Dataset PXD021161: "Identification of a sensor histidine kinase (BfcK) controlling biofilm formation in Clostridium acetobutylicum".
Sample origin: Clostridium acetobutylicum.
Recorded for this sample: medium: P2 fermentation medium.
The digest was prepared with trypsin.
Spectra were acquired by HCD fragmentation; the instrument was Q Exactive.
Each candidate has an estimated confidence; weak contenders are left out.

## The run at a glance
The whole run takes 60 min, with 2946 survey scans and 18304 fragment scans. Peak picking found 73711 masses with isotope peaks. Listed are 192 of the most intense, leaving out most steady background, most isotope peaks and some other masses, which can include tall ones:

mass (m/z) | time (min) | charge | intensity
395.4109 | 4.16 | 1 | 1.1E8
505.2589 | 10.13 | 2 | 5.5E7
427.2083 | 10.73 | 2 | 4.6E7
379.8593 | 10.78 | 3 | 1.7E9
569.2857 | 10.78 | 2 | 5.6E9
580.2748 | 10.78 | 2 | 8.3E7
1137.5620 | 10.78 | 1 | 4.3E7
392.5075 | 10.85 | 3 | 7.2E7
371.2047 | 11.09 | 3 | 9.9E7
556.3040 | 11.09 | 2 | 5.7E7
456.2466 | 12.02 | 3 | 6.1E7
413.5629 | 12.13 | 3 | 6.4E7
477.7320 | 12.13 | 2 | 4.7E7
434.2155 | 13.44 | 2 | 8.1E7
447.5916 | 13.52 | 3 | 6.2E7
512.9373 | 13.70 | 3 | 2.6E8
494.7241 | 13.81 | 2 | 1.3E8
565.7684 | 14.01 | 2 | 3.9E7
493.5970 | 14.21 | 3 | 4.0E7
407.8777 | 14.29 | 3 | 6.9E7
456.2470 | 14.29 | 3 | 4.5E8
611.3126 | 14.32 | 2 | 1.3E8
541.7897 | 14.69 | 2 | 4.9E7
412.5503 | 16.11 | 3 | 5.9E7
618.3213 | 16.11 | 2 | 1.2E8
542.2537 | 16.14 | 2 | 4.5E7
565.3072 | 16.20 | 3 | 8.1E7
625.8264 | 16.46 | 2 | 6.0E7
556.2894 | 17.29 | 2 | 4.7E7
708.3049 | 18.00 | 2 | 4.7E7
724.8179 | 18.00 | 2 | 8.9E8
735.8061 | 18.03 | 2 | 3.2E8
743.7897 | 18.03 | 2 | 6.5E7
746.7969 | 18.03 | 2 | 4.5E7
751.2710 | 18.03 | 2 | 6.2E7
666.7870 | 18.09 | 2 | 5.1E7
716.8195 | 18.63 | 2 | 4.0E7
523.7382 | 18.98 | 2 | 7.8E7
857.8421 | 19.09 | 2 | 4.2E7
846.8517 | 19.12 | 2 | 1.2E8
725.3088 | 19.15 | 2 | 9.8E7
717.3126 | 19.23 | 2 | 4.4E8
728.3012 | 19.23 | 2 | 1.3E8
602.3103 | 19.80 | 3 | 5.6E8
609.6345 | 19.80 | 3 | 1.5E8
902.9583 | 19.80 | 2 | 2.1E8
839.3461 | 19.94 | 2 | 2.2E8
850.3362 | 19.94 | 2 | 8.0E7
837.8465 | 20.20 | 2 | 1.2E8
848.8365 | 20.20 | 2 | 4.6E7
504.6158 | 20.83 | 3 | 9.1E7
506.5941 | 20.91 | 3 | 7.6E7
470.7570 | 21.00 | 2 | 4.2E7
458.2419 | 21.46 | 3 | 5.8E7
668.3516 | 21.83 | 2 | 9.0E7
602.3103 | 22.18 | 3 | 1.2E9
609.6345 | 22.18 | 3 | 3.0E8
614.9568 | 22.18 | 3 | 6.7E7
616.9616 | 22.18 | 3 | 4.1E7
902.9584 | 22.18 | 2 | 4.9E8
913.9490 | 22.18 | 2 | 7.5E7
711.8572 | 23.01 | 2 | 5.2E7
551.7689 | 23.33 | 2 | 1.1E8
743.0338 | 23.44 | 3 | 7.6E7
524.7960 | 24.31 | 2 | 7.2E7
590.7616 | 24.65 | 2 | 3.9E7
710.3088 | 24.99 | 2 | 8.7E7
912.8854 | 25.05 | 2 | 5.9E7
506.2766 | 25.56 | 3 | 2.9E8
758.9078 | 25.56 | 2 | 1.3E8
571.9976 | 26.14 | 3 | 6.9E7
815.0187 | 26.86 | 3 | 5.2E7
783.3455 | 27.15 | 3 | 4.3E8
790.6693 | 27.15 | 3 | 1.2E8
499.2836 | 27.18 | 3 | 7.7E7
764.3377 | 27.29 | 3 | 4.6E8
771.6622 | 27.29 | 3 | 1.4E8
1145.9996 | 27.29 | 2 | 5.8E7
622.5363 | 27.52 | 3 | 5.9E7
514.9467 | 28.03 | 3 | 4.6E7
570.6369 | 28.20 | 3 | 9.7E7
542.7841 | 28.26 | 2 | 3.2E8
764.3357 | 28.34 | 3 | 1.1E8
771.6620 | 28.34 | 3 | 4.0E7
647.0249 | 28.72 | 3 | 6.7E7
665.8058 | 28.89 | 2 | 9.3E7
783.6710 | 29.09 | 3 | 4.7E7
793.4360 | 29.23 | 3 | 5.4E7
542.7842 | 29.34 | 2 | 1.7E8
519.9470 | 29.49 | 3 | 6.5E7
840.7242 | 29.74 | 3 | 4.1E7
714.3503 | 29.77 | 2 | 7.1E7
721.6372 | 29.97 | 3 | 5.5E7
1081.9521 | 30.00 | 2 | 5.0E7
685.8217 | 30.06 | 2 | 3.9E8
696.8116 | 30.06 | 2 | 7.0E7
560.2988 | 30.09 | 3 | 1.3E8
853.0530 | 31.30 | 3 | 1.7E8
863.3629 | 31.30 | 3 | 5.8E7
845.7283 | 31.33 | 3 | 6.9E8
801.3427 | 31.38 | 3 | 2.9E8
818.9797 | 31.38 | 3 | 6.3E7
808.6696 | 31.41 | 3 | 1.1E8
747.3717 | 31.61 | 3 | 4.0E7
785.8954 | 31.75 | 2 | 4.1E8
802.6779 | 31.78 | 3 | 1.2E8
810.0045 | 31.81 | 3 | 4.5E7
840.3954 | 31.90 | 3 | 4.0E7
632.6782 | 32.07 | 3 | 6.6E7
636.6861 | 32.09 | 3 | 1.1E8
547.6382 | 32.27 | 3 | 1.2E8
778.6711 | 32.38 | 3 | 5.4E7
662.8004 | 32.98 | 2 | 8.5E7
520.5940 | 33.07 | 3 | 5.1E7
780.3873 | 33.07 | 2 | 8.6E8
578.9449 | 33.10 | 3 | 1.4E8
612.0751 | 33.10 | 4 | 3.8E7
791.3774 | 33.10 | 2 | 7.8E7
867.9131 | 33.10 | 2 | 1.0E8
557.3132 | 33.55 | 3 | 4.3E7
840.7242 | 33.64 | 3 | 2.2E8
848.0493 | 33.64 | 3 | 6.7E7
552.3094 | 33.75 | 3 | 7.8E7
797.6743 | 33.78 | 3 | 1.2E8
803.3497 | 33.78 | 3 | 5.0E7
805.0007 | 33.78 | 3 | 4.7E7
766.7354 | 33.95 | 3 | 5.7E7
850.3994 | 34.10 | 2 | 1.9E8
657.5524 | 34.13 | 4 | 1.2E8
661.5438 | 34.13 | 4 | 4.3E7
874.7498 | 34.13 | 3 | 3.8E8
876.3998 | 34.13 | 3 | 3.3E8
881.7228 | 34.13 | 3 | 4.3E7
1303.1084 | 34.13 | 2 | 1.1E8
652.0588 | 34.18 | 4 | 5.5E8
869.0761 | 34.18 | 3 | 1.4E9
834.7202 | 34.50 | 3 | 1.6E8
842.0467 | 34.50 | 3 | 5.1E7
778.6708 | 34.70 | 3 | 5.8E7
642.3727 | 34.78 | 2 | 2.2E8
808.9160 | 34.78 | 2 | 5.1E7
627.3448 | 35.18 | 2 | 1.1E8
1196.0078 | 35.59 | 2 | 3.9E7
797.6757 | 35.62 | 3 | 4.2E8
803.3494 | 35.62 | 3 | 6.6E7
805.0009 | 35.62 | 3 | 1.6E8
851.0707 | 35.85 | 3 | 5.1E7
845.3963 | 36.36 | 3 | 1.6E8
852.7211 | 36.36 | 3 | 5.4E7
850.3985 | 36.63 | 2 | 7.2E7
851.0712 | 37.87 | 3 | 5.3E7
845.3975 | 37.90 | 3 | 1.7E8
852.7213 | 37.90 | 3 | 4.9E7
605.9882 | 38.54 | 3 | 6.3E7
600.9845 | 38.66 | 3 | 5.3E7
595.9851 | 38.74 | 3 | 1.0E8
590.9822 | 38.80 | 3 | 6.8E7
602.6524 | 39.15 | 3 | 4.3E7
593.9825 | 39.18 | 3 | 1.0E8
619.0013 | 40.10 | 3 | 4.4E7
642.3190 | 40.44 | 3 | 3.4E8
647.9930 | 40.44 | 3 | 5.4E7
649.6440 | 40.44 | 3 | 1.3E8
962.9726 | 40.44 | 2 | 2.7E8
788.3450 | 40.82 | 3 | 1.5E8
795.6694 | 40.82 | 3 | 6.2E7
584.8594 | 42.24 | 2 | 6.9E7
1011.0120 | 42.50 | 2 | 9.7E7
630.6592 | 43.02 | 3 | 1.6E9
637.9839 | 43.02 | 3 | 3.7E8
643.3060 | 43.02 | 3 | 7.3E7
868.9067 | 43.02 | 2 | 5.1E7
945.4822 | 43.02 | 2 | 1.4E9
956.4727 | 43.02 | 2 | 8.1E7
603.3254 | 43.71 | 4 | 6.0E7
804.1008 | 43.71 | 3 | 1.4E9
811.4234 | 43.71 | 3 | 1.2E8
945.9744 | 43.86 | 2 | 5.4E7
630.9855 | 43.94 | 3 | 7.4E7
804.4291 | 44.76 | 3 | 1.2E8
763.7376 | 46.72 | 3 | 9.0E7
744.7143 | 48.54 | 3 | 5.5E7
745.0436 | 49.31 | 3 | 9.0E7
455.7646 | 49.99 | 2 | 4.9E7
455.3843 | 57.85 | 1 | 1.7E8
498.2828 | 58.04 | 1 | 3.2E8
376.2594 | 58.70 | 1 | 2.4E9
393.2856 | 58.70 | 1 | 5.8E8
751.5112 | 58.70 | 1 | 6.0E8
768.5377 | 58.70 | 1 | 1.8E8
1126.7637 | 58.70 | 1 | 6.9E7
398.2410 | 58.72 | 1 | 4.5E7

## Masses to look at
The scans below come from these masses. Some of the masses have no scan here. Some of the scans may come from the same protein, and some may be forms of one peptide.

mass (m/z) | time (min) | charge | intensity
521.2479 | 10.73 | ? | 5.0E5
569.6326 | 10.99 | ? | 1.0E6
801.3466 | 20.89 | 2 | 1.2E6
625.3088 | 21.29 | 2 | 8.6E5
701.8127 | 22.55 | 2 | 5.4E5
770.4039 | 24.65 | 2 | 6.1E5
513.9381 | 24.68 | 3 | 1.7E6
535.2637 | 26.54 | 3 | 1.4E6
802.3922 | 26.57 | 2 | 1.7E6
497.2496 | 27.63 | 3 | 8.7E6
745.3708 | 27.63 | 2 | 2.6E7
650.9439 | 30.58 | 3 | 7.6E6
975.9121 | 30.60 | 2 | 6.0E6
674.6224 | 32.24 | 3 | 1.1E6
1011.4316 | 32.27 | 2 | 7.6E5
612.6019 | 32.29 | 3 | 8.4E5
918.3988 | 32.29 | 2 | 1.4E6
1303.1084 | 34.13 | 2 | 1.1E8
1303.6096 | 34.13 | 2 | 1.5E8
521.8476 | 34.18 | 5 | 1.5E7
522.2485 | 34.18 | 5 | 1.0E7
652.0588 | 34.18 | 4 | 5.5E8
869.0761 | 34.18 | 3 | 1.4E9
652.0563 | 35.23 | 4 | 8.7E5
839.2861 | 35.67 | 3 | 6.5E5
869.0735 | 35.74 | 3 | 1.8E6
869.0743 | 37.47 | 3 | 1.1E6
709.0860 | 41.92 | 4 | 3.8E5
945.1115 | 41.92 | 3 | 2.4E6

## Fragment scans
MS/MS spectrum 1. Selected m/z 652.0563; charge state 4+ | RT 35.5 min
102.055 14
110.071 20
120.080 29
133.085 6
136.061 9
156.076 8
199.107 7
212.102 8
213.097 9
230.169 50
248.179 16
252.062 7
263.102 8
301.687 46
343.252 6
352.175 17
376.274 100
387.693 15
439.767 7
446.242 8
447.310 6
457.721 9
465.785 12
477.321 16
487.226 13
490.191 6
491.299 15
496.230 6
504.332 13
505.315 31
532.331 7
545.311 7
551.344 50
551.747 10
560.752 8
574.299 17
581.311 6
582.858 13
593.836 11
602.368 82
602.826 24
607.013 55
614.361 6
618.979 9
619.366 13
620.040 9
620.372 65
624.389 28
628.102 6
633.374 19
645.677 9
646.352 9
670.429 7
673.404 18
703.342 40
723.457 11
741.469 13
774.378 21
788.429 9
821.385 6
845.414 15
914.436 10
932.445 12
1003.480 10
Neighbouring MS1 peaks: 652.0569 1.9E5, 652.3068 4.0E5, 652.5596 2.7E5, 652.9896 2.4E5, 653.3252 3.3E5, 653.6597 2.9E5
Ions assigned: imm E = 102.06; imm F = 120.08; intact tag = 230.17; y3++ = 301.69; y1 = 376.27; b2 = 446.24; y2 = 505.32; y7++ = 551.75; b3 = 574.30; y3 = 602.37; y4 = 673.40; b4 = 703.34; b5 = 774.38; y5 = 788.43; b6 = 845.41; b7-H2O = 914.44; b7 = 932.45; b8 = 1003.48
Peptide: (+229.16)-SEQEAASALDNTGS(+79.97)FDAPEK(+229.16)
Conf.: 50%
Competing matches: (+229.16)-SEQEAASALDNT(+79.97)GSFDAPEK(+229.16) (40%)
Source protein: Cell division protein FtsZ (ftsZ, Q97IE9)

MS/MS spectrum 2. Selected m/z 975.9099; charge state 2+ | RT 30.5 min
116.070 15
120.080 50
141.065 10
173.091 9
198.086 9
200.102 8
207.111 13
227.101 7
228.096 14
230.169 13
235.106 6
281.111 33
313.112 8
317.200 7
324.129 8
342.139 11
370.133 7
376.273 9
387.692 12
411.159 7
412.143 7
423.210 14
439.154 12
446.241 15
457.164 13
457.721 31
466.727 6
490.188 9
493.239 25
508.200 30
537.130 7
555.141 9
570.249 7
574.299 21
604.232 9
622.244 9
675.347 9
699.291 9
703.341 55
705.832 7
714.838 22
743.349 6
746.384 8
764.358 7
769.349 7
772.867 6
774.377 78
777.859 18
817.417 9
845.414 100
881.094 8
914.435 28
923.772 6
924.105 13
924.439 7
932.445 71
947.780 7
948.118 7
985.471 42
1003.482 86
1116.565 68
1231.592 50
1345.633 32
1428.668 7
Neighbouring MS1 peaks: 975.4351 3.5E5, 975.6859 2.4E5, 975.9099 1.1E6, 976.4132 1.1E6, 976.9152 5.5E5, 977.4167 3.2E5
Ions assigned: imm F = 120.08; int SF-CO = 207.11; intact tag = 230.17; int SF = 235.11; y2 = 281.11; b1 = 317.20; b2 = 446.24; y5-H3PO4 = 508.20; b3 = 574.30; y6-H3PO4 = 622.24; a4 = 675.35; b4 = 703.34; a5 = 746.38; b5 = 774.38; a6 = 817.42; b6 = 845.41; b7-H2O = 914.44; b7 = 932.45; b8-H2O = 985.47; b8 = 1003.48; b9 = 1116.57; b10 = 1231.59; b11 = 1345.63; b12-H3PO4 = 1428.67
Peptide: (+229.16)-SEQEAASALDNT(+79.97)GSFD
Conf.: 95%
Source protein: Cell division protein FtsZ (ftsZ, Q97IE9)

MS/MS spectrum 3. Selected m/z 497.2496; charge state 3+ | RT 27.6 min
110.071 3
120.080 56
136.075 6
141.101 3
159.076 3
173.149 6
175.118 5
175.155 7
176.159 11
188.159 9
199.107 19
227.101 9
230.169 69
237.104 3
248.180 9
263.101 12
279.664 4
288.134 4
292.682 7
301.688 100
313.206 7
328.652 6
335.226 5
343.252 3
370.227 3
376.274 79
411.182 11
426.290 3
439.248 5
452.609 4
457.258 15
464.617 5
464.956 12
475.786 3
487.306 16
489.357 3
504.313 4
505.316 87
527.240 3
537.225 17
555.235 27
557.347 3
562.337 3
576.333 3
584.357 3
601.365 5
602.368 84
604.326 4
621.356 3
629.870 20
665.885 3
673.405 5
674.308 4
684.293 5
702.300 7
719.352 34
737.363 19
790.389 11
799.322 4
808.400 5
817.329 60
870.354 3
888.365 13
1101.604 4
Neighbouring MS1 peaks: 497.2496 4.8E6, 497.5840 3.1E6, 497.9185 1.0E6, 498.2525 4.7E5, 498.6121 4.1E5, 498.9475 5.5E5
Ions assigned: imm F = 120.08; int PE-CO = 199.11; int PE = 227.10; intact tag = 230.17; int FD = 263.10; y3-H2O++ = 292.68; y3++ = 301.69; b2-H3PO4 = 370.23; y1 = 376.27; b1 = 411.18; b3-H3PO4 = 457.26; y2-H2O = 487.31; y2 = 505.32; a3 = 527.24; b3-H2O = 537.23; b3 = 555.24; y3-H2O = 584.36; y3 = 602.37; b4-H3PO4 = 604.33; y4 = 673.41; a4 = 674.31; b4-H2O = 684.29; b4 = 702.30; b5-H3PO4 = 719.35; b6-H3PO4 = 790.39; b5-H2O = 799.32; b5 = 817.33; b6-H2O = 870.35; b6 = 888.37
Peptide: (+229.16)-T(+79.97)GSFDAPEK(+229.16)
Conf.: 99%
Source protein: Cell division protein FtsZ (ftsZ, Q97IE9)

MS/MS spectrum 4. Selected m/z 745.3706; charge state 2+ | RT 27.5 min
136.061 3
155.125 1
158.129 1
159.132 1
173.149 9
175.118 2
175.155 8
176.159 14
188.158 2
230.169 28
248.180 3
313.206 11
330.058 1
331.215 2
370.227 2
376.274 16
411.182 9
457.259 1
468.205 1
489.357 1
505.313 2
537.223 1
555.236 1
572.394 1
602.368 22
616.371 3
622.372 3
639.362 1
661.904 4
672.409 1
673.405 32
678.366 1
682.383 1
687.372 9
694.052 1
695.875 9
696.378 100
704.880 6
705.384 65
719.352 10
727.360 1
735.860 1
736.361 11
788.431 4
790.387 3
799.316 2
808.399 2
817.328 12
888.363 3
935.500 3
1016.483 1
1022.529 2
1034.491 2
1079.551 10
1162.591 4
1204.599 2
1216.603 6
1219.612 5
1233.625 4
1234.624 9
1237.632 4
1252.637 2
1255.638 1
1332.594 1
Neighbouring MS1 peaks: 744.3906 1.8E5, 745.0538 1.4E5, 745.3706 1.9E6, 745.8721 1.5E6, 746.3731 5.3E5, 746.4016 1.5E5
Same neutral mass as scan 3, at another charge and at about the same time. Shared peaks include that scan's b1, b3, b5, b6, y1, y2, y3 and y4.
Ions assigned: intact tag = 230.17; b2-H3PO4 = 370.23; y1 = 376.27; b1 = 411.18; b3-H3PO4 = 457.26; b2 = 468.21; y2 = 505.31; b3-H2O = 537.22; b3 = 555.24; y3 = 602.37; y4 = 673.41; prec-H3PO4++ = 696.38; b5-H3PO4 = 719.35; prec-H2O++ = 736.36; y5 = 788.43; b6-H3PO4 = 790.39; b5-H2O = 799.32; b5 = 817.33; b6 = 888.36; y6 = 935.50; b8-H3PO4 = 1016.48; y7 = 1022.53; y8 = 1079.55
Peptide: (+229.16)-T(+79.97)GSFDAPEK(+229.16)
Conf.: 99%
Source protein: Cell division protein FtsZ (ftsZ, Q97IE9)

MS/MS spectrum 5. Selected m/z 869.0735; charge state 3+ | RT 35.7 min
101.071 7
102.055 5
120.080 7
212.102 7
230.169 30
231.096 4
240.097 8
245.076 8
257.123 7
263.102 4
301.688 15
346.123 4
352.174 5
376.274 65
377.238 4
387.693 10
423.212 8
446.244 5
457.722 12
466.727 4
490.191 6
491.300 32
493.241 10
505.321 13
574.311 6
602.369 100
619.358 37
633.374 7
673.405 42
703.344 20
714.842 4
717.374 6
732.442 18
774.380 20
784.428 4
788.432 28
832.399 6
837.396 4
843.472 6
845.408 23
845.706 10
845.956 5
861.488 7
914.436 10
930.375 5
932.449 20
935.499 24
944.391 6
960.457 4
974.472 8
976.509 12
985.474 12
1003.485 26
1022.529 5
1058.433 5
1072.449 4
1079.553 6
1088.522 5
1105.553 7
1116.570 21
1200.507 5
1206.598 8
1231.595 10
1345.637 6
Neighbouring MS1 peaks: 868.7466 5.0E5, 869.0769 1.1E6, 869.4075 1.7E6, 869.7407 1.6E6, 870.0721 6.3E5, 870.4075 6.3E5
Against scan 2, the neutral mass is about 654.39 Da heavier. Recurring here: that scan's b2, b4, b5, b7, b8, b9, b10 and b11. Shifted by that mass: scan 2's y2 to 935.50 (y6 here).
Ions assigned: imm Q = 101.07; imm E = 102.06; imm F = 120.08; intact tag = 230.17; int FD = 263.10; y3++ = 301.69; y1 = 376.27; b2 = 446.24; y2 = 505.32; y3 = 602.37; y4 = 673.41; b4 = 703.34; b5 = 774.38; y5 = 788.43; b7-H2O = 914.44; b7 = 932.45; y6 = 935.50; b8-H2O = 985.47; b8 = 1003.49; y7 = 1022.53; y8 = 1079.55; b9 = 1116.57; b10 = 1231.60; b11 = 1345.64
Peptide: (+229.16)-SEQEAASALDNT(+79.97)GSFDAPEK(+229.16)
Conf.: 98%
Source protein: Cell division protein FtsZ (ftsZ, Q97IE9)

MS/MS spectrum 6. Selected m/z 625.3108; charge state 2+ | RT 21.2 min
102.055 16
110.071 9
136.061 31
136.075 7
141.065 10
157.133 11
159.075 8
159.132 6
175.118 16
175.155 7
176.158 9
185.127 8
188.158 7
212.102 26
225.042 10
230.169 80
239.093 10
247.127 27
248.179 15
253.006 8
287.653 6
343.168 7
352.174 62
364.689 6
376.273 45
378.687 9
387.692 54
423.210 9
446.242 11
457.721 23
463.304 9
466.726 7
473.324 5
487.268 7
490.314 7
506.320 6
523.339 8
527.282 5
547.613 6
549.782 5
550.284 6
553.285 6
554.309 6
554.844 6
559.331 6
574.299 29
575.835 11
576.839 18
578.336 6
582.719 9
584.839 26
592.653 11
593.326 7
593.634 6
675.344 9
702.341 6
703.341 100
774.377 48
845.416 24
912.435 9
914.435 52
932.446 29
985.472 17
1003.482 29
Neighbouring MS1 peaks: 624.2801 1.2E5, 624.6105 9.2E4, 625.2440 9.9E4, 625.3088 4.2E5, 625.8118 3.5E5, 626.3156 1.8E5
Compared with scan 2, the neutral mass is about 701.20 Da lighter. The peaks in common include that scan's b2, b3, b4, b5, b6, b7 and b8.
Ions assigned: imm E = 102.06; intact tag = 230.17; y2 = 247.13; b2 = 446.24; b3 = 574.30; a4 = 675.34; b4 = 703.34; b5 = 774.38; b6 = 845.42; b7-H2O = 914.44; b7 = 932.45; b8-H2O = 985.47; b8 = 1003.48
Peptide: (+229.16)-SEQEAASALD
Conf.: 99%
Source protein: Cell division protein FtsZ (ftsZ, Q97IE9)

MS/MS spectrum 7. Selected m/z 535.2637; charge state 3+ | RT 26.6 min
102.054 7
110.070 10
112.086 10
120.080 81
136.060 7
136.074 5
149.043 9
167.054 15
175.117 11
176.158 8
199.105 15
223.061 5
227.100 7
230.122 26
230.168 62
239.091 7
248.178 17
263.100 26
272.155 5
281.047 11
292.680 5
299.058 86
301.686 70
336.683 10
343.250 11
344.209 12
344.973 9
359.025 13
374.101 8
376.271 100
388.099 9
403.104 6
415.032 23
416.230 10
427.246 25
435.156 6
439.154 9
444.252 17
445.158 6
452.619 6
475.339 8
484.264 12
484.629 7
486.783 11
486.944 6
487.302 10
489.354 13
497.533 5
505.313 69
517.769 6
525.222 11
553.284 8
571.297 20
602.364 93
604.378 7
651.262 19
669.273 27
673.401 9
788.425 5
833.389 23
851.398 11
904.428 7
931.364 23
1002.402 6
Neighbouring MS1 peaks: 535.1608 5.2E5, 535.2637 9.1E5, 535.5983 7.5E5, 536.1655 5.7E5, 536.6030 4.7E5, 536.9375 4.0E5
Compared with scan 3, the neutral mass is about 114.04 Da heavier. The peaks in common include scan 3's y1, y2, y3, y3++ and y4. Shifted by that mass: scan 3's b1 to 525.22 (b2 here), b3 to 669.27 (b4 here), b5 to 931.36 (b6 here), b6 to 1002.40 (b7 here).
Ions assigned: imm E = 102.05; imm F = 120.08; int PE-CO = 199.11; int PE = 227.10; intact tag = 230.17; int FD = 263.10; y3-H2O++ = 292.68; y3++ = 301.69; b1 = 344.21; y1 = 376.27; b2-H3PO4 = 427.25; b3-H3PO4 = 484.26; y2-H2O = 487.30; y2 = 505.31; b2 = 525.22; b4-H3PO4 = 571.30; y3 = 602.36; b4-H2O = 651.26; b4 = 669.27; y4 = 673.40; y5 = 788.43; b6-H3PO4 = 833.39; b7-H3PO4 = 904.43; b6 = 931.36; b7 = 1002.40
Peptide: (+229.16)-NT(+79.97)GSFDAPEK(+229.16)
Conf.: 99%
Source protein: Cell division protein FtsZ (ftsZ, Q97IE9)

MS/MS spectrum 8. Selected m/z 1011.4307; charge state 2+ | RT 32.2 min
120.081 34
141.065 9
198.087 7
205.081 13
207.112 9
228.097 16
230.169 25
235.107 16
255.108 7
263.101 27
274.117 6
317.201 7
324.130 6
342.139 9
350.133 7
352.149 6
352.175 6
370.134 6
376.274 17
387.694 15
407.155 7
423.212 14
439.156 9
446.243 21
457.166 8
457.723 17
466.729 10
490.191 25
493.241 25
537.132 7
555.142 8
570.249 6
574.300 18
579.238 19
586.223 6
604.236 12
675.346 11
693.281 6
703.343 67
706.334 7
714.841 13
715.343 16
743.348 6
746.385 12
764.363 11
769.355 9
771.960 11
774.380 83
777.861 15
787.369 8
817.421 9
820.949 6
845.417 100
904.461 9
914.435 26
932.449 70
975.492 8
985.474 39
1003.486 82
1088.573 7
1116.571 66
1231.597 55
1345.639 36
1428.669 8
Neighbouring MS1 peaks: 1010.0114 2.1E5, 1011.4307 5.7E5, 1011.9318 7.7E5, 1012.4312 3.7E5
Relative to scan 2, the neutral mass is about 71.04 Da heavier. Shared peaks include scan 2's b4, b5, b6, b7, b8, b9, b10 and b11. Shifted by that mass: that scan's y2 to 352.15 (y3 here).
Ions assigned: imm F = 120.08; y2 = 205.08; int SF-CO = 207.11; intact tag = 230.17; int SF = 235.11; int FD = 263.10; b1 = 317.20; int SFD = 350.13; y3 = 352.15; int GSFD = 407.16; b2 = 446.24; b3 = 574.30; y6-H3PO4 = 579.24; a4 = 675.35; y7-H3PO4 = 693.28; b4 = 703.34; a5 = 746.39; b5 = 774.38; a6 = 817.42; b6 = 845.42; b7-H2O = 914.44; b7 = 932.45; a8 = 975.49; b8-H2O = 985.47; b8 = 1003.49; a9 = 1088.57; b9 = 1116.57; b10 = 1231.60; b11 = 1345.64; b12-H3PO4 = 1428.67
Peptide: (+229.16)-SEQEAASALDNT(+79.97)GSFDA
Conf.: 85%
Competing matches: (+229.16)-SEQEAASALDNTGS(+79.97)FDA (15%)
Source protein: Cell division protein FtsZ (ftsZ, Q97IE9)

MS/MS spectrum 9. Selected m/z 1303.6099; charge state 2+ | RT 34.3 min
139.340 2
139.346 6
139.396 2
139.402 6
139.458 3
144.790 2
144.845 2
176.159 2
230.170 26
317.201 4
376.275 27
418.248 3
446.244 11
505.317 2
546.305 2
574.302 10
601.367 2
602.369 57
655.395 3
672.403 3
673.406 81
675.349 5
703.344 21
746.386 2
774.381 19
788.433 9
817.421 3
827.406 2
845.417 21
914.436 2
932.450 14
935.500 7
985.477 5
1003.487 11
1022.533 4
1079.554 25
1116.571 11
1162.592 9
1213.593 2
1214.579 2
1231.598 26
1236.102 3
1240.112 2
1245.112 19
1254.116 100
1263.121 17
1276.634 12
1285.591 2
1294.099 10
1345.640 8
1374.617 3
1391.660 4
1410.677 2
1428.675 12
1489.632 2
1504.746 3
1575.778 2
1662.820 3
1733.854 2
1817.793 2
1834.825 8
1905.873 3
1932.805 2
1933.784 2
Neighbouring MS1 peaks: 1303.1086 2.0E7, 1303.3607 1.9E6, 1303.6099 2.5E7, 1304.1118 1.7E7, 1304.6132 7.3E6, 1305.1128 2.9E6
Ions assigned: intact tag = 230.17; b1 = 317.20; y1 = 376.28; a2 = 418.25; b2 = 446.24; y2 = 505.32; a3 = 546.31; b3 = 574.30; y3 = 602.37; y4-H2O = 655.40; y4 = 673.41; a4 = 675.35; b4 = 703.34; a5 = 746.39; b5 = 774.38; y5 = 788.43; a6 = 817.42; b6-H2O = 827.41; b6 = 845.42; b7-H2O = 914.44; b7 = 932.45; y6 = 935.50; b8-H2O = 985.48; b8 = 1003.49; y7 = 1022.53; y8 = 1079.55; b9 = 1116.57; y9-H3PO4 = 1162.59; b10-H2O = 1213.59; b10-NH3 = 1214.58; b10 = 1231.60; prec-H3PO4++ = 1254.12; y10-H3PO4 = 1276.63; prec-H2O++ = 1294.10; b11 = 1345.64; y10 = 1374.62; y11-H3PO4 = 1391.66; b12-H3PO4 = 1428.68; y11 = 1489.63; y12-H3PO4 = 1504.75; y13-H3PO4 = 1575.78; y14-H3PO4 = 1662.82; y15-H3PO4 = 1733.85; b16-H3PO4 = 1834.83; b17-H3PO4 = 1905.87; b16 = 1932.81
Peptide: (+229.16)-SEQEAASALDNT(+79.97)GSFDAPEK(+229.16) via the M+1 peak
Conf.: 99%
Source protein: Cell division protein FtsZ (ftsZ, Q97IE9)

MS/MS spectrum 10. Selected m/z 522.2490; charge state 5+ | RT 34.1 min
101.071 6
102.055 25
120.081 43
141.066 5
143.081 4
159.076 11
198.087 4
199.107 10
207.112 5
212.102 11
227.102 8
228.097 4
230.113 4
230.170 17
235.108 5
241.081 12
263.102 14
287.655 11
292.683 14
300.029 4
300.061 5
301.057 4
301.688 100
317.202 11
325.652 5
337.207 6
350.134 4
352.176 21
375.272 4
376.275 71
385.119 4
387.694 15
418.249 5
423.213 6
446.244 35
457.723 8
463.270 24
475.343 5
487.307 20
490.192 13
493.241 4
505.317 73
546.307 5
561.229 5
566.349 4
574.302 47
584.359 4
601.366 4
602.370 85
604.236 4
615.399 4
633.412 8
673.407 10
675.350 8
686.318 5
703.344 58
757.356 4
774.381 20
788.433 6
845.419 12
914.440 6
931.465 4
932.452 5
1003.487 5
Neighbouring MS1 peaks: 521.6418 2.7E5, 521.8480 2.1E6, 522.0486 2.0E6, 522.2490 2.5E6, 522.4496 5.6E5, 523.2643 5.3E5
Ions assigned: imm Q = 101.07; imm E = 102.06; imm F = 120.08; int AS-H2O = 141.07; int AA = 143.08; int AS = 159.08; int PE-CO = 199.11; int AAS-H2O = 212.10; int PE = 227.10; int AAS = 230.11; intact tag = 230.17; int FD-CO = 235.11; int FD = 263.10; y3-H2O++ = 292.68; y3++ = 301.69; b1 = 317.20; y4++ = 337.21; y1 = 376.28; a2 = 418.25; b2 = 446.24; y2-H2O = 487.31; y2 = 505.32; a3 = 546.31; b3 = 574.30; y3-H2O = 584.36; y3 = 602.37; y4 = 673.41; a4 = 675.35; b4-NH3 = 686.32; b4 = 703.34; b5-NH3 = 757.36; b5 = 774.38; y5 = 788.43; b6 = 845.42; b7-H2O = 914.44; b7 = 932.45; b8 = 1003.49
Peptide: (+229.16)-SEQEAASALDNTGS(+79.97)FDAPEK(+229.16) via the M+2 peak
Conf.: 35%
Competing matches: (+229.16)-SEQEAASALDNT(+79.97)GSFDAPEK(+229.16) via the M+2 peak (35%); (+229.16)-SEQEAAS(+79.97)ALDNTGSFDAPEK(+229.16) via the M+2 peak (30%)
Source protein: Cell division protein FtsZ (ftsZ, Q97IE9)

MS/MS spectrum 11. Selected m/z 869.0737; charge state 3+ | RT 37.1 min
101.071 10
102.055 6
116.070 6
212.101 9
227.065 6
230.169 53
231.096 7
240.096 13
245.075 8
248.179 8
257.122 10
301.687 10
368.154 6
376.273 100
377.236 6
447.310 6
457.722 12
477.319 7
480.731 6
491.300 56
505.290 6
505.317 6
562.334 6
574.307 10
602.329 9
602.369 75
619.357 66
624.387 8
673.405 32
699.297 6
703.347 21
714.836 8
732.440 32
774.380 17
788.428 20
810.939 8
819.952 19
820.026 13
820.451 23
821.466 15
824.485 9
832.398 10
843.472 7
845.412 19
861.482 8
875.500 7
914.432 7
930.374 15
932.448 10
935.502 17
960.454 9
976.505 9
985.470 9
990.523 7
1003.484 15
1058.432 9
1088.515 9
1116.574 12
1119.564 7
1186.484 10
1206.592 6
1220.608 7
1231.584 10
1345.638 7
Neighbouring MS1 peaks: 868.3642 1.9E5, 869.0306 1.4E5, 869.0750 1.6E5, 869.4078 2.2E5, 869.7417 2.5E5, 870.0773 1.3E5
The same precursor as scan 5. The peaks in common include scan 5's b11, y1, y2, y3, y3++, y4, y5 and y6.
Ions assigned: imm Q = 101.07; imm E = 102.06; intact tag = 230.17; y3++ = 301.69; y1 = 376.27; y2 = 505.32; b3 = 574.31; y3 = 602.37; y4 = 673.41; b4 = 703.35; b5 = 774.38; y5 = 788.43; b6 = 845.41; b7-H2O = 914.43; b7 = 932.45; y6 = 935.50; b8-H2O = 985.47; b8 = 1003.48; b9 = 1116.57; b10 = 1231.58; b11 = 1345.64
Peptide: (+229.16)-SEQEAASALDNT(+79.97)GSFDAPEK(+229.16)
Conf.: 60%
Competing matches: (+229.16)-SEQEAASALDNTGS(+79.97)FDAPEK(+229.16) (35%)
Source protein: Cell division protein FtsZ (ftsZ, Q97IE9)

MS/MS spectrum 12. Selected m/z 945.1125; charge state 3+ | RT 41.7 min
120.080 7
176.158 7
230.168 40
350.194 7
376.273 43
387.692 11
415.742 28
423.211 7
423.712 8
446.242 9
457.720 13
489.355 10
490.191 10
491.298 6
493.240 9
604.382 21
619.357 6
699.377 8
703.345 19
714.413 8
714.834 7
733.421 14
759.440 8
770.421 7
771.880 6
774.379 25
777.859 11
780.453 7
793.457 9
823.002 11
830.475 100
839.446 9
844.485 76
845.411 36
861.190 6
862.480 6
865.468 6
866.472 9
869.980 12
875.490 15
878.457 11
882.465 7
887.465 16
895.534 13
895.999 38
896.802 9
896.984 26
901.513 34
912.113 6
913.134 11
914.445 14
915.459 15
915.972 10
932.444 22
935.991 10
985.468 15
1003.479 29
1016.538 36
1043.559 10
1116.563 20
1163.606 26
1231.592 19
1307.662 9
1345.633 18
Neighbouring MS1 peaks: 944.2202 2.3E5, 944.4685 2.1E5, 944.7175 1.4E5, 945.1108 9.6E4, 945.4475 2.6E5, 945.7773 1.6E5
Compared with scan 5, the neutral mass is about 228.12 Da heavier. The peaks in common include scan 5's b2, b4, b5, b7, b8, b9, b10 and b11. Shifted by that mass, divided by the ion's charge: scan 5's y1 to 604.38 (y3 here), y2 to 733.42 (y4 here), y3 to 830.48 (y5 here), y3++ to 415.74 (y5++ here), y4 to 901.51 (y6 here).
Ions assigned: imm F = 120.08; intact tag = 230.17; y5++ = 415.74; b2 = 446.24; y3 = 604.38; int PEK(+229.16)D = 699.38; b4 = 703.35; y4 = 733.42; b5 = 774.38; y5 = 830.48; b6 = 845.41; y6 = 901.51; b7 = 932.44; b8-H2O = 985.47; b8 = 1003.48; y7 = 1016.54; b9 = 1116.56; y8 = 1163.61; b10 = 1231.59; y10 = 1307.66; b11 = 1345.63
Peptide: (+229.16)-SEQEAASALDNT(+79.97)GSFDAPEK(+229.16)DL
Conf.: 90%
Competing matches: (+229.16)-SEQEAASALDNTGS(+79.97)FDAPEK(+229.16)DL (10%)
Source protein: Cell division protein FtsZ (ftsZ, Q97IE9)

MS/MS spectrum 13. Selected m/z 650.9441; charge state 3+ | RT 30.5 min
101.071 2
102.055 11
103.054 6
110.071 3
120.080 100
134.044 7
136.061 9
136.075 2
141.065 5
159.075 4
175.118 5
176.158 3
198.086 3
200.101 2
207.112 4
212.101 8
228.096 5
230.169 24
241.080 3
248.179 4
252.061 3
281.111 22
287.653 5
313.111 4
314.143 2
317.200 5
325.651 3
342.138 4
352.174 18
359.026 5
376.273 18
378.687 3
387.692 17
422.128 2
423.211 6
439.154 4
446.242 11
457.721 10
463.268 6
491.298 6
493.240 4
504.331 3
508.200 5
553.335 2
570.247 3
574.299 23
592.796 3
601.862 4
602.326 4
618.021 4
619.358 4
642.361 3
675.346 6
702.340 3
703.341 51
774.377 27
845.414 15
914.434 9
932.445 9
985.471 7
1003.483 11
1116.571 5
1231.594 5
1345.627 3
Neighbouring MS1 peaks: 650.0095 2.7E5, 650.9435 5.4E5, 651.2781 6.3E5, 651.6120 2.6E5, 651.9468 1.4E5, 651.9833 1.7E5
The same neutral mass as scan 2, at another charge and at about the same time. Shared peaks include that scan's b5, b6, b7, b8, b9, b10, b11 and y2.
Ions assigned: imm Q = 101.07; imm E = 102.06; imm F = 120.08; y1 = 134.04; int AS-H2O = 141.07; int AS = 159.08; intact tag = 230.17; y2 = 281.11; b1 = 317.20; b2 = 446.24; y5-H3PO4 = 508.20; b3 = 574.30; a4 = 675.35; b4 = 703.34; b5 = 774.38; b6 = 845.41; b7-H2O = 914.43; b7 = 932.45; b8-H2O = 985.47; b8 = 1003.48; b9 = 1116.57; b10 = 1231.59; b11 = 1345.63
Peptide: (+229.16)-SEQEAASALDNT(+79.97)GSFD
Conf.: 55%
Competing matches: (+229.16)-SEQEAASALDNTGS(+79.97)FD (45%)
Source protein: Cell division protein FtsZ (ftsZ, Q97IE9)

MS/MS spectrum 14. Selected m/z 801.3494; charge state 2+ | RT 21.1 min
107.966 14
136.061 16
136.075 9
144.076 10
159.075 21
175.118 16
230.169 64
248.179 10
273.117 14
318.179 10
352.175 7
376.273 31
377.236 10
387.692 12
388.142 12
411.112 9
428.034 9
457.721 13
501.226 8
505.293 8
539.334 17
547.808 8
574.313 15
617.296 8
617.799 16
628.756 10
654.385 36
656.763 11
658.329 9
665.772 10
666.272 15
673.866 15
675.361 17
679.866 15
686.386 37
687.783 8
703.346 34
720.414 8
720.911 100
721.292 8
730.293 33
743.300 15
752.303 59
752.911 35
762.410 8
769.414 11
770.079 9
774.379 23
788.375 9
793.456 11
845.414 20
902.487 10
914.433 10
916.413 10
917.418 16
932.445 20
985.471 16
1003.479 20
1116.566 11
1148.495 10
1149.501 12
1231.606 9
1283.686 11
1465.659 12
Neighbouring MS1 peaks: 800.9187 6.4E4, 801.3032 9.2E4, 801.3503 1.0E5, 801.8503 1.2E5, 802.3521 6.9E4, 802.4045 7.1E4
Relative to scan 2, this peptide measures about 349.12 Da lighter. Shared peaks include that scan's b4, b5, b6, b7, b8, b9 and b10.
Ions assigned: y2-H3PO4 = 159.08; intact tag = 230.17; y3-H3PO4 = 273.12; y4-H3PO4 = 388.14; y5-H3PO4 = 501.23; b4 = 703.35; b5 = 774.38; b6 = 845.41; b7-H2O = 914.43; b7 = 932.45; b8-H2O = 985.47; b8 = 1003.48; b9 = 1116.57; b10 = 1231.61
Peptide: (+229.16)-SEQEAASALDNT(+79.97)G
Conf.: 99%
Source protein: Cell division protein FtsZ (ftsZ, Q97IE9)

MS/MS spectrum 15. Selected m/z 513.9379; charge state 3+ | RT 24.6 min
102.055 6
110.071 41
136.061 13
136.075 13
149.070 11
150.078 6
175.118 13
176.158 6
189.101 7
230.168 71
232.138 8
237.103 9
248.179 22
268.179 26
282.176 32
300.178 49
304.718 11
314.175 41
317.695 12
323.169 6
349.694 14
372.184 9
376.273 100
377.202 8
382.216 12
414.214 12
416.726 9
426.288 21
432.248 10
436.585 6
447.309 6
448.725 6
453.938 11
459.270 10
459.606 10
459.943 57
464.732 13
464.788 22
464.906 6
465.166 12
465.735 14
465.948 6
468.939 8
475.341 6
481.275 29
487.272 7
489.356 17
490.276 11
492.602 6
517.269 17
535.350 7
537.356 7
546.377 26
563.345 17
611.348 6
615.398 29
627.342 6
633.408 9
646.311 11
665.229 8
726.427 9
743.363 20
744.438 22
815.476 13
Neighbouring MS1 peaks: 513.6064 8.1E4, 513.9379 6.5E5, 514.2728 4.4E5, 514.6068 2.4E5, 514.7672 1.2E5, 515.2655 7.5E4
Ions assigned: imm E = 102.06; imm H = 110.07; intact tag = 230.17; b3++ = 314.18; b4++ = 349.69; y1 = 376.27; b1 = 377.20; b5++ = 414.21; b2-CH4SO = 426.29; b6-H3PO4++ = 448.73; prec-H3PO4+++ = 481.28; y2 = 489.36; prec-CH4SO+++ = 492.60; y3 = 546.38; b3-CH4SO = 563.35; y4-H3PO4 = 615.40; b3 = 627.34; y5-H3PO4 = 744.44; y6-H3PO4 = 815.48
Peptide: (+229.16)-M(+15.99)LHAES(+79.97)GIK(+229.16)
Conf.: 99%
Source protein: Cell division protein FtsZ (ftsZ, Q97IE9)

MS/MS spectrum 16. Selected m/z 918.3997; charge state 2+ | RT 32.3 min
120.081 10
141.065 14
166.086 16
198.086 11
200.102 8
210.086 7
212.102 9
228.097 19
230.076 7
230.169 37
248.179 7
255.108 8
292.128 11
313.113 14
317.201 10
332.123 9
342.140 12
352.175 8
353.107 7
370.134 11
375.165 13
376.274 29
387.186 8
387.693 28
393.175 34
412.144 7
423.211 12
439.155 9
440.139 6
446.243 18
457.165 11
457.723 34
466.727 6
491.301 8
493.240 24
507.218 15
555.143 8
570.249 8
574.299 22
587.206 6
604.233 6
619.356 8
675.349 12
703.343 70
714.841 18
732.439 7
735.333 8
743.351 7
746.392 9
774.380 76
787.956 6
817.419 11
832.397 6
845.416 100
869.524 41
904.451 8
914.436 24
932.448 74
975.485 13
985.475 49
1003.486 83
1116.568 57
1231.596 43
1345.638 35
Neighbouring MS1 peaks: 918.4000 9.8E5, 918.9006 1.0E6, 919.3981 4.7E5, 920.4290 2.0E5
Against scan 2, this peptide measures about 115.02 Da lighter. Recurring here: that scan's b4, b5, b6, b7, b8, b9, b10 and b11. Shifted by that mass: scan 2's y2 to 166.09 (y1 here).
Ions assigned: imm F = 120.08; y1 = 166.09; int DN = 230.08; intact tag = 230.17; y3-H2O = 292.13; b1 = 317.20; int SALD = 387.19; y4-H3PO4 = 393.18; b2 = 446.24; y5-H3PO4 = 507.22; b3 = 574.30; a4 = 675.35; b4 = 703.34; y7-H3PO4 = 735.33; b5 = 774.38; a6 = 817.42; b6 = 845.42; a7 = 904.45; b7-H2O = 914.44; b7 = 932.45; a8 = 975.49; b8-H2O = 985.48; b8 = 1003.49; b9 = 1116.57; b10 = 1231.60; b11 = 1345.64
Peptide: (+229.16)-SEQEAASALDNT(+79.97)GSF
Conf.: 90%
Competing matches: (+229.16)-SEQEAASALDNTGS(+79.97)F (5%)
Source protein: Cell division protein FtsZ (ftsZ, Q97IE9)

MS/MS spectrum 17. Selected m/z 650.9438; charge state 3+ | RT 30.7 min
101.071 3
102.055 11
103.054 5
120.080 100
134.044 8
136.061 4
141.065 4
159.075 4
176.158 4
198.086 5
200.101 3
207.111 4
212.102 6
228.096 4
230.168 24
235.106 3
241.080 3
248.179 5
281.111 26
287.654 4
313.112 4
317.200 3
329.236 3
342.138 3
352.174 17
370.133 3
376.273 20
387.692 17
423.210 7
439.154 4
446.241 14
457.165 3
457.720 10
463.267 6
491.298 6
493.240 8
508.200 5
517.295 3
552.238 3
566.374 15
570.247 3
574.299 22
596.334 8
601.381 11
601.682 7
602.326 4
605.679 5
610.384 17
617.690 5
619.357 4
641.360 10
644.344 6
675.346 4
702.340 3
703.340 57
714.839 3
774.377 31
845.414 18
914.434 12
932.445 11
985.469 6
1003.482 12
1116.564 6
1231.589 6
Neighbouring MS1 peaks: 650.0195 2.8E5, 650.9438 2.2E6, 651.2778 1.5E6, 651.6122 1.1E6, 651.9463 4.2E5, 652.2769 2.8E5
Same neutral mass as scan 2, at another charge and at about the same time. The peaks in common include scan 2's b4, b5, b6, b7, b8, b9, b10 and y2.
Ions assigned: imm Q = 101.07; imm E = 102.06; imm F = 120.08; y1 = 134.04; int AS-H2O = 141.07; int AS = 159.08; int SF-CO = 207.11; intact tag = 230.17; int SF = 235.11; y2 = 281.11; b1 = 317.20; b2 = 446.24; y5-H3PO4 = 508.20; b3 = 574.30; a4 = 675.35; b4 = 703.34; b5 = 774.38; b6 = 845.41; b7-H2O = 914.43; b7 = 932.45; b8-H2O = 985.47; b8 = 1003.48; b9 = 1116.56; b10 = 1231.59
Peptide: (+229.16)-SEQEAASALDNT(+79.97)GSFD
Conf.: 80%
Competing matches: (+229.16)-SEQEAASALDNTGS(+79.97)FD (15%)
Source protein: Cell division protein FtsZ (ftsZ, Q97IE9)

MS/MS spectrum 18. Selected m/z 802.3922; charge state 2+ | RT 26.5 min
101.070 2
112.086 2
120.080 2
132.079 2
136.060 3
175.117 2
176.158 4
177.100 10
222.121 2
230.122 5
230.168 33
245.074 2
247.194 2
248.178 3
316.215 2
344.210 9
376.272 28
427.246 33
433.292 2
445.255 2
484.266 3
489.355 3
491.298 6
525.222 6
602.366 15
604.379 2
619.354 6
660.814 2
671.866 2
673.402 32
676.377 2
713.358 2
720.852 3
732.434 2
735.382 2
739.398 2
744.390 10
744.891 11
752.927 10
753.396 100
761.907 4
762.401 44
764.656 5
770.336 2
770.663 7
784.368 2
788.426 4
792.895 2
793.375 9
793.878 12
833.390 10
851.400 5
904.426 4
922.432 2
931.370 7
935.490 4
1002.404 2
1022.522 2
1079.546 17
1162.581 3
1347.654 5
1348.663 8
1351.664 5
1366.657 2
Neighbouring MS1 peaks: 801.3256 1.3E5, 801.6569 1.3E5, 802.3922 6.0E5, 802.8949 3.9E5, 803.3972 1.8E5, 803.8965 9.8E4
The same neutral mass as scan 7, in a different charge state and at about the same time. The peaks in common include that scan's b1, b2, b6, b7, y1, y3, y4 and y5.
Ions assigned: imm F = 120.08; intact tag = 230.17; a1 = 316.22; b1 = 344.21; y1 = 376.27; b2-H3PO4 = 427.25; b3-H3PO4 = 484.27; b2 = 525.22; y3 = 602.37; y4 = 673.40; prec-H3PO4++ = 753.40; y5 = 788.43; prec-H2O++ = 793.38; prec-NH3++ = 793.88; b6-H3PO4 = 833.39; b7-H3PO4 = 904.43; b6 = 931.37; y6 = 935.49; b7 = 1002.40; y7 = 1022.52; y8 = 1079.55; y9-H3PO4 = 1162.58
Peptide: (+229.16)-NT(+79.97)GSFDAPEK(+229.16)
Conf.: 99%
Source protein: Cell division protein FtsZ (ftsZ, Q97IE9)

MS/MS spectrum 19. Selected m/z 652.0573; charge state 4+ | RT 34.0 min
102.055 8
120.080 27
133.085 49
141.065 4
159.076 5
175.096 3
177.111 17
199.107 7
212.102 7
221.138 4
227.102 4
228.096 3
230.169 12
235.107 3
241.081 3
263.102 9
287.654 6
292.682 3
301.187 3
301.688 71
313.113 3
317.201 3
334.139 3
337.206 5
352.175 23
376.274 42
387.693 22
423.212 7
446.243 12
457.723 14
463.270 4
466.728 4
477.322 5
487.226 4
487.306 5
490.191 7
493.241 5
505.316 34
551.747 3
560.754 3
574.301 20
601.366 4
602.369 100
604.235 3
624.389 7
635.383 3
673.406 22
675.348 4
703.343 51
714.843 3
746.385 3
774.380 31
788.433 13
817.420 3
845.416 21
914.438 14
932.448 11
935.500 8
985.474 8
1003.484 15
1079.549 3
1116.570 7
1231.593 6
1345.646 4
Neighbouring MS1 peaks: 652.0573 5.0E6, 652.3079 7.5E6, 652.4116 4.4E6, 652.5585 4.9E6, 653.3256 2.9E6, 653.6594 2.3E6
Same neutral mass as scan 5, in a different charge state, but 2 min earlier. The peaks in common include scan 5's y1, y2, y3, y3++, y4, y5, y6 and y8.
Ions assigned: imm E = 102.06; imm F = 120.08; int AS-H2O = 141.07; int AS = 159.08; int PE-CO = 199.11; int PE = 227.10; intact tag = 230.17; int SF = 235.11; int FD = 263.10; y3-H2O++ = 292.68; y3++ = 301.69; b1 = 317.20; int FDA = 334.14; y4++ = 337.21; y1 = 376.27; b2 = 446.24; y2-H2O = 487.31; y2 = 505.32; b3 = 574.30; y3 = 602.37; y4 = 673.41; a4 = 675.35; b4 = 703.34; a5 = 746.39; b5 = 774.38; y5 = 788.43; a6 = 817.42; b6 = 845.42; b7-H2O = 914.44; b7 = 932.45; y6 = 935.50; b8-H2O = 985.47; b8 = 1003.48; y8 = 1079.55; b9 = 1116.57; b10 = 1231.59; b11 = 1345.65
Peptide: (+229.16)-SEQEAASALDNT(+79.97)GSFDAPEK(+229.16)
Conf.: 90%
Competing matches: (+229.16)-SEQEAASALDNTGS(+79.97)FDAPEK(+229.16) (10%)
Source protein: Cell division protein FtsZ (ftsZ, Q97IE9)

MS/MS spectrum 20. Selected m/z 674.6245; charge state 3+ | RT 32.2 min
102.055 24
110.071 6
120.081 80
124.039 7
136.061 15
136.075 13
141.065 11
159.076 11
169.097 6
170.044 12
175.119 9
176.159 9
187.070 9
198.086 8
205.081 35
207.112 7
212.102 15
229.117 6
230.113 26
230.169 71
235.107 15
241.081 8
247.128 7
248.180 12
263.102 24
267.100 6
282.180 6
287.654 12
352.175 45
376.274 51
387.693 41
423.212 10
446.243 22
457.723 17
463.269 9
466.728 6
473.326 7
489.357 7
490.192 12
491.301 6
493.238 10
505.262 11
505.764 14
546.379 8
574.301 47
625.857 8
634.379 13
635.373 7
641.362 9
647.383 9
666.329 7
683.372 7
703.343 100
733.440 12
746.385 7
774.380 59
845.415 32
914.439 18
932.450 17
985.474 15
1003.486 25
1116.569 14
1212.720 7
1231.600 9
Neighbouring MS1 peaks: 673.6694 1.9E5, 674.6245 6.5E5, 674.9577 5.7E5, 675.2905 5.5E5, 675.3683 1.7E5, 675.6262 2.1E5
The same neutral mass as scan 8, in a different charge state and at about the same time. Recurring here: that scan's b4, b5, b6, b7, b8, b9, b10 and y2.
Ions assigned: imm E = 102.06; imm F = 120.08; int AS-H2O = 141.07; int AS = 159.08; y2-H2O = 187.07; y2 = 205.08; int SF-CO = 207.11; int AAS-H2O = 212.10; int LD = 229.12; int AAS = 230.11; intact tag = 230.17; int SF = 235.11; int FD = 263.10; b2 = 446.24; b3 = 574.30; b4 = 703.34; a5 = 746.39; b5 = 774.38; b6 = 845.42; b7-H2O = 914.44; b7 = 932.45; b8-H2O = 985.47; b8 = 1003.49; b9 = 1116.57; b10 = 1231.60
Peptide: (+229.16)-SEQEAASALDNT(+79.97)GSFDA
Conf.: 55%
Competing matches: (+229.16)-SEQEAASALDNTGS(+79.97)FDA (40%)
Source protein: Cell division protein FtsZ (ftsZ, Q97IE9)

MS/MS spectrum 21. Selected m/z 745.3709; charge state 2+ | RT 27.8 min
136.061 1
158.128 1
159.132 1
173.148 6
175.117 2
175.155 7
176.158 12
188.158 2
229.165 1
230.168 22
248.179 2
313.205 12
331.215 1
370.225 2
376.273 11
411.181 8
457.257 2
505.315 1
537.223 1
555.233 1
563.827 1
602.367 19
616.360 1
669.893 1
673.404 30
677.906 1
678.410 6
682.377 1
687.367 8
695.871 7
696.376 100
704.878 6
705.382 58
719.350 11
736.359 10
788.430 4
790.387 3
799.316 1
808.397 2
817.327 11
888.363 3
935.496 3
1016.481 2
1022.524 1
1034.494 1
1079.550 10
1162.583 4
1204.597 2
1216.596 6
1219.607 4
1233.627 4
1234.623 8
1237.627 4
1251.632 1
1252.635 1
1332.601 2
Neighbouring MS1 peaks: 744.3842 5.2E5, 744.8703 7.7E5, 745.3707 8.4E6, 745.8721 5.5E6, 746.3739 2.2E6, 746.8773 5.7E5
Same neutral mass as scan 3, at another charge and at about the same time. Shared peaks include that scan's b1, b3, b5, b6, y1, y2, y3 and y4.
Ions assigned: intact tag = 230.17; b2-H3PO4 = 370.23; y1 = 376.27; b1 = 411.18; b3-H3PO4 = 457.26; y2 = 505.32; b3-H2O = 537.22; b3 = 555.23; y3 = 602.37; y4 = 673.40; prec-H3PO4++ = 696.38; b5-H3PO4 = 719.35; prec-H2O++ = 736.36; y5 = 788.43; b6-H3PO4 = 790.39; b5-H2O = 799.32; b5 = 817.33; b6 = 888.36; y6 = 935.50; b8-H3PO4 = 1016.48; y7 = 1022.52; y8 = 1079.55
Peptide: (+229.16)-T(+79.97)GSFDAPEK(+229.16)
Conf.: 99%
Source protein: Cell division protein FtsZ (ftsZ, Q97IE9)

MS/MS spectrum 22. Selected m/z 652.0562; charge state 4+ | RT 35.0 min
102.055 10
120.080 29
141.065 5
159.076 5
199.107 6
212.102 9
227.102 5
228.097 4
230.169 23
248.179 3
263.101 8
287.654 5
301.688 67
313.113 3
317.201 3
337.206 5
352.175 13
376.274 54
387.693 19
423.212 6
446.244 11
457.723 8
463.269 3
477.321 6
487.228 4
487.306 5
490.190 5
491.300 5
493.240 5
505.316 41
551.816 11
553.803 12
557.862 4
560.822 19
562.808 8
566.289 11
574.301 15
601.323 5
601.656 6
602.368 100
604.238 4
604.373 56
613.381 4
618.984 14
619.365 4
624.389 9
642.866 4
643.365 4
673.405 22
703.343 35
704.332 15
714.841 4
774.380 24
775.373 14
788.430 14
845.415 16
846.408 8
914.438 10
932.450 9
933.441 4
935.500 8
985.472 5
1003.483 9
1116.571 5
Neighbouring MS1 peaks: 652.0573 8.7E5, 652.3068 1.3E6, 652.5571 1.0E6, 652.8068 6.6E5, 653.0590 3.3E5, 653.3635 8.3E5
The same neutral mass as scan 5, in a different charge state. The peaks in common include that scan's b9, y1, y2, y3, y3++, y4, y5 and y6.
Ions assigned: imm E = 102.06; imm F = 120.08; int AS-H2O = 141.07; int AS = 159.08; int PE-CO = 199.11; int PE = 227.10; intact tag = 230.17; int FD = 263.10; y3++ = 301.69; b1 = 317.20; y4++ = 337.21; y1 = 376.27; b2 = 446.24; y2-H2O = 487.31; y2 = 505.32; b3 = 574.30; y3 = 602.37; y4 = 673.41; b4 = 703.34; b5 = 774.38; y5 = 788.43; b6 = 845.42; b7-H2O = 914.44; b7 = 932.45; y6 = 935.50; b8-H2O = 985.47; b8 = 1003.48; b9 = 1116.57
Peptide: (+229.16)-SEQEAASALDNT(+79.97)GSFDAPEK(+229.16)
Conf.: 70%
Competing matches: (+229.16)-SEQEAASALDNTGS(+79.97)FDAPEK(+229.16) (20%); (+229.16)-SEQEAAS(+79.97)ALDNTGSFDAPEK(+229.16) (5%)
Source protein: Cell division protein FtsZ (ftsZ, Q97IE9)

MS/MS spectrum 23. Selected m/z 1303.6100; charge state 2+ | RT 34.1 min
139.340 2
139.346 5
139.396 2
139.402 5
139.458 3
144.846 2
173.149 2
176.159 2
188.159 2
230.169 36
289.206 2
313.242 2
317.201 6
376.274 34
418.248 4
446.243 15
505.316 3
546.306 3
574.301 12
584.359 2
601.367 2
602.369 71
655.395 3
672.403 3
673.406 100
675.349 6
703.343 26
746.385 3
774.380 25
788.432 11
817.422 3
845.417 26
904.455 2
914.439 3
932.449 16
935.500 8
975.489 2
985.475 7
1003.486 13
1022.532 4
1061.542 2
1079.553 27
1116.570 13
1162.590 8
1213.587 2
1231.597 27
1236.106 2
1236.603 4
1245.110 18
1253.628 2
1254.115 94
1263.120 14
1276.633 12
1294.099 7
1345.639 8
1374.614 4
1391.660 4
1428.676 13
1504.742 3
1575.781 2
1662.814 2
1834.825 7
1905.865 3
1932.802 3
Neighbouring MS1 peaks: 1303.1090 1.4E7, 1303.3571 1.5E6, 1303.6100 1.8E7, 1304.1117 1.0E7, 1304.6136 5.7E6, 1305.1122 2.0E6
Ions assigned: intact tag = 230.17; a1 = 289.21; b1 = 317.20; y1 = 376.27; a2 = 418.25; b2 = 446.24; y2 = 505.32; a3 = 546.31; b3 = 574.30; y3-H2O = 584.36; y3 = 602.37; y4-H2O = 655.40; y4 = 673.41; a4 = 675.35; b4 = 703.34; a5 = 746.39; b5 = 774.38; y5 = 788.43; a6 = 817.42; b6 = 845.42; a7 = 904.46; b7-H2O = 914.44; b7 = 932.45; y6 = 935.50; a8 = 975.49; b8-H2O = 985.48; b8 = 1003.49; y7 = 1022.53; y8-H2O = 1061.54; y8 = 1079.55; b9 = 1116.57; y9-H3PO4 = 1162.59; b10-H2O = 1213.59; b10 = 1231.60; prec-H3PO4++ = 1254.12; y10-H3PO4 = 1276.63; prec-H2O++ = 1294.10; b11 = 1345.64; y10 = 1374.61; y11-H3PO4 = 1391.66; b12-H3PO4 = 1428.68; y12-H3PO4 = 1504.74; y13-H3PO4 = 1575.78; y14-H3PO4 = 1662.81; b16-H3PO4 = 1834.83; b17-H3PO4 = 1905.87; b16 = 1932.80
Peptide: (+229.16)-SEQEAASALDNT(+79.97)GSFDAPEK(+229.16) via the M+1 peak
Conf.: 99%
Source protein: Cell division protein FtsZ (ftsZ, Q97IE9)

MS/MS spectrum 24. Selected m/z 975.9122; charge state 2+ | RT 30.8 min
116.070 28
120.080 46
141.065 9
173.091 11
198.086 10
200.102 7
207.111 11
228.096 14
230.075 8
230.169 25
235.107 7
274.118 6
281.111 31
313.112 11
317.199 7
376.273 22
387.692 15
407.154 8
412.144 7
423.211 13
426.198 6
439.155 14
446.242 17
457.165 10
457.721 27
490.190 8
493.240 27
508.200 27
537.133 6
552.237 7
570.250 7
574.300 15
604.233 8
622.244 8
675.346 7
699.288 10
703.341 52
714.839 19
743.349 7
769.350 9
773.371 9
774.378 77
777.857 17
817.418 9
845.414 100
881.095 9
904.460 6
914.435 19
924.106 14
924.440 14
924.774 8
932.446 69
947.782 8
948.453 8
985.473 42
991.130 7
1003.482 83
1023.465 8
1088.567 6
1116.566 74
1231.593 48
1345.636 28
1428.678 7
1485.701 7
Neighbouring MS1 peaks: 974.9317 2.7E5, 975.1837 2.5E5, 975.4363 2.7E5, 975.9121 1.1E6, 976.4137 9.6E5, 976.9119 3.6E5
Same precursor as scan 2 and at about the same time. Shared peaks include scan 2's b5, b6, b7, b8, b9, b10, b11 and y2.
Ions assigned: imm F = 120.08; int SF-CO = 207.11; int DN = 230.08; intact tag = 230.17; int SF = 235.11; y2 = 281.11; b1 = 317.20; y4-H2O = 407.15; b2 = 446.24; y5-H3PO4 = 508.20; b3 = 574.30; y6-H3PO4 = 622.24; a4 = 675.35; b4 = 703.34; b5 = 774.38; a6 = 817.42; b6 = 845.41; b7-H2O = 914.44; b7 = 932.45; b8-H2O = 985.47; b8 = 1003.48; a9 = 1088.57; b9 = 1116.57; b10 = 1231.59; b11 = 1345.64; b12-H3PO4 = 1428.68; b13-H3PO4 = 1485.70
Peptide: (+229.16)-SEQEAASALDNT(+79.97)GSFD
Conf.: 95%
Source protein: Cell division protein FtsZ (ftsZ, Q97IE9)

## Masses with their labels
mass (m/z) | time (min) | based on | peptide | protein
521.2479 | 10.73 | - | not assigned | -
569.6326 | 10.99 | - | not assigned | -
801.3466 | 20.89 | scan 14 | (+229.16)-SEQEAASALDNT(+79.97)G | ftsZ
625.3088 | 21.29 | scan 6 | (+229.16)-SEQEAASALD | ftsZ
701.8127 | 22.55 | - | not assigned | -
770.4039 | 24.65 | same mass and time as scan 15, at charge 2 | (+229.16)-M(+15.99)LHAES(+79.97)GIK(+229.16) | ftsZ
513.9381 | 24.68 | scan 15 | (+229.16)-M(+15.99)LHAES(+79.97)GIK(+229.16) | ftsZ
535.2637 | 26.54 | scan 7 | (+229.16)-NT(+79.97)GSFDAPEK(+229.16) | ftsZ
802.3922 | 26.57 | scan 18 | (+229.16)-NT(+79.97)GSFDAPEK(+229.16) | ftsZ
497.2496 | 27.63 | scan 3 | (+229.16)-T(+79.97)GSFDAPEK(+229.16) | ftsZ
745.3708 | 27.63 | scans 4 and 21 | (+229.16)-T(+79.97)GSFDAPEK(+229.16) | ftsZ
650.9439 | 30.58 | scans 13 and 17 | (+229.16)-SEQEAASALDNT(+79.97)GSFD (site uncertain) | ftsZ
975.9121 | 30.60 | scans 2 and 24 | (+229.16)-SEQEAASALDNT(+79.97)GSFD | ftsZ
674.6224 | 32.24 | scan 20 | (+229.16)-SEQEAASALDNT(+79.97)GSFDA (site uncertain) | ftsZ
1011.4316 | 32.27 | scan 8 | (+229.16)-SEQEAASALDNT(+79.97)GSFDA (site uncertain) | ftsZ
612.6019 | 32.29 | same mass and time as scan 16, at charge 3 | (+229.16)-SEQEAASALDNT(+79.97)GSF (site uncertain) | ftsZ
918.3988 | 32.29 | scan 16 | (+229.16)-SEQEAASALDNT(+79.97)GSF (site uncertain) | ftsZ
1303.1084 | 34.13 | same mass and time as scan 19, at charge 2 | (+229.16)-SEQEAASALDNT(+79.97)GSFDAPEK(+229.16) (site uncertain) | ftsZ
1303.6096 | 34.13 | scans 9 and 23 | (+229.16)-SEQEAASALDNT(+79.97)GSFDAPEK(+229.16) via the M+1 peak | ftsZ
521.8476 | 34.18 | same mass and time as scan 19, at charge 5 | (+229.16)-SEQEAASALDNT(+79.97)GSFDAPEK(+229.16) (site uncertain) | ftsZ
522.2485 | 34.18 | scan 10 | (+229.16)-SEQEAASALDNTGS(+79.97)FDAPEK(+229.16) via the M+2 peak (site uncertain) | ftsZ
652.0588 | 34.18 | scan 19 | (+229.16)-SEQEAASALDNT(+79.97)GSFDAPEK(+229.16) (site uncertain) | ftsZ
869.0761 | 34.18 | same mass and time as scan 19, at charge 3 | (+229.16)-SEQEAASALDNT(+79.97)GSFDAPEK(+229.16) (site uncertain) | ftsZ
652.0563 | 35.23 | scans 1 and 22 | (+229.16)-SEQEAASALDNT(+79.97)GSFDAPEK(+229.16) (site uncertain) | ftsZ
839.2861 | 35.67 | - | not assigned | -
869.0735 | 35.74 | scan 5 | (+229.16)-SEQEAASALDNT(+79.97)GSFDAPEK(+229.16) | ftsZ
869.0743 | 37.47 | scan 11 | (+229.16)-SEQEAASALDNT(+79.97)GSFDAPEK(+229.16) (site uncertain) | ftsZ
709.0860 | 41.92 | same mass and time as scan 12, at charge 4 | (+229.16)-SEQEAASALDNT(+79.97)GSFDAPEK(+229.16)DL (site uncertain) | ftsZ
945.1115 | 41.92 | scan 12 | (+229.16)-SEQEAASALDNT(+79.97)GSFDAPEK(+229.16)DL (site uncertain) | ftsZ

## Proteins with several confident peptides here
- Scans 1, 2, 3, 4, 5, 6, 7, 8, 9, 10, 11, 12, 13, 14, 15, 16, 17, 18, 19, 20, 21, 22, 23 and 24: 10 peptides of Cell division protein FtsZ (ftsZ, Q97IE9). These scans cover residues 144-152 and 338-359 of its 373 residues.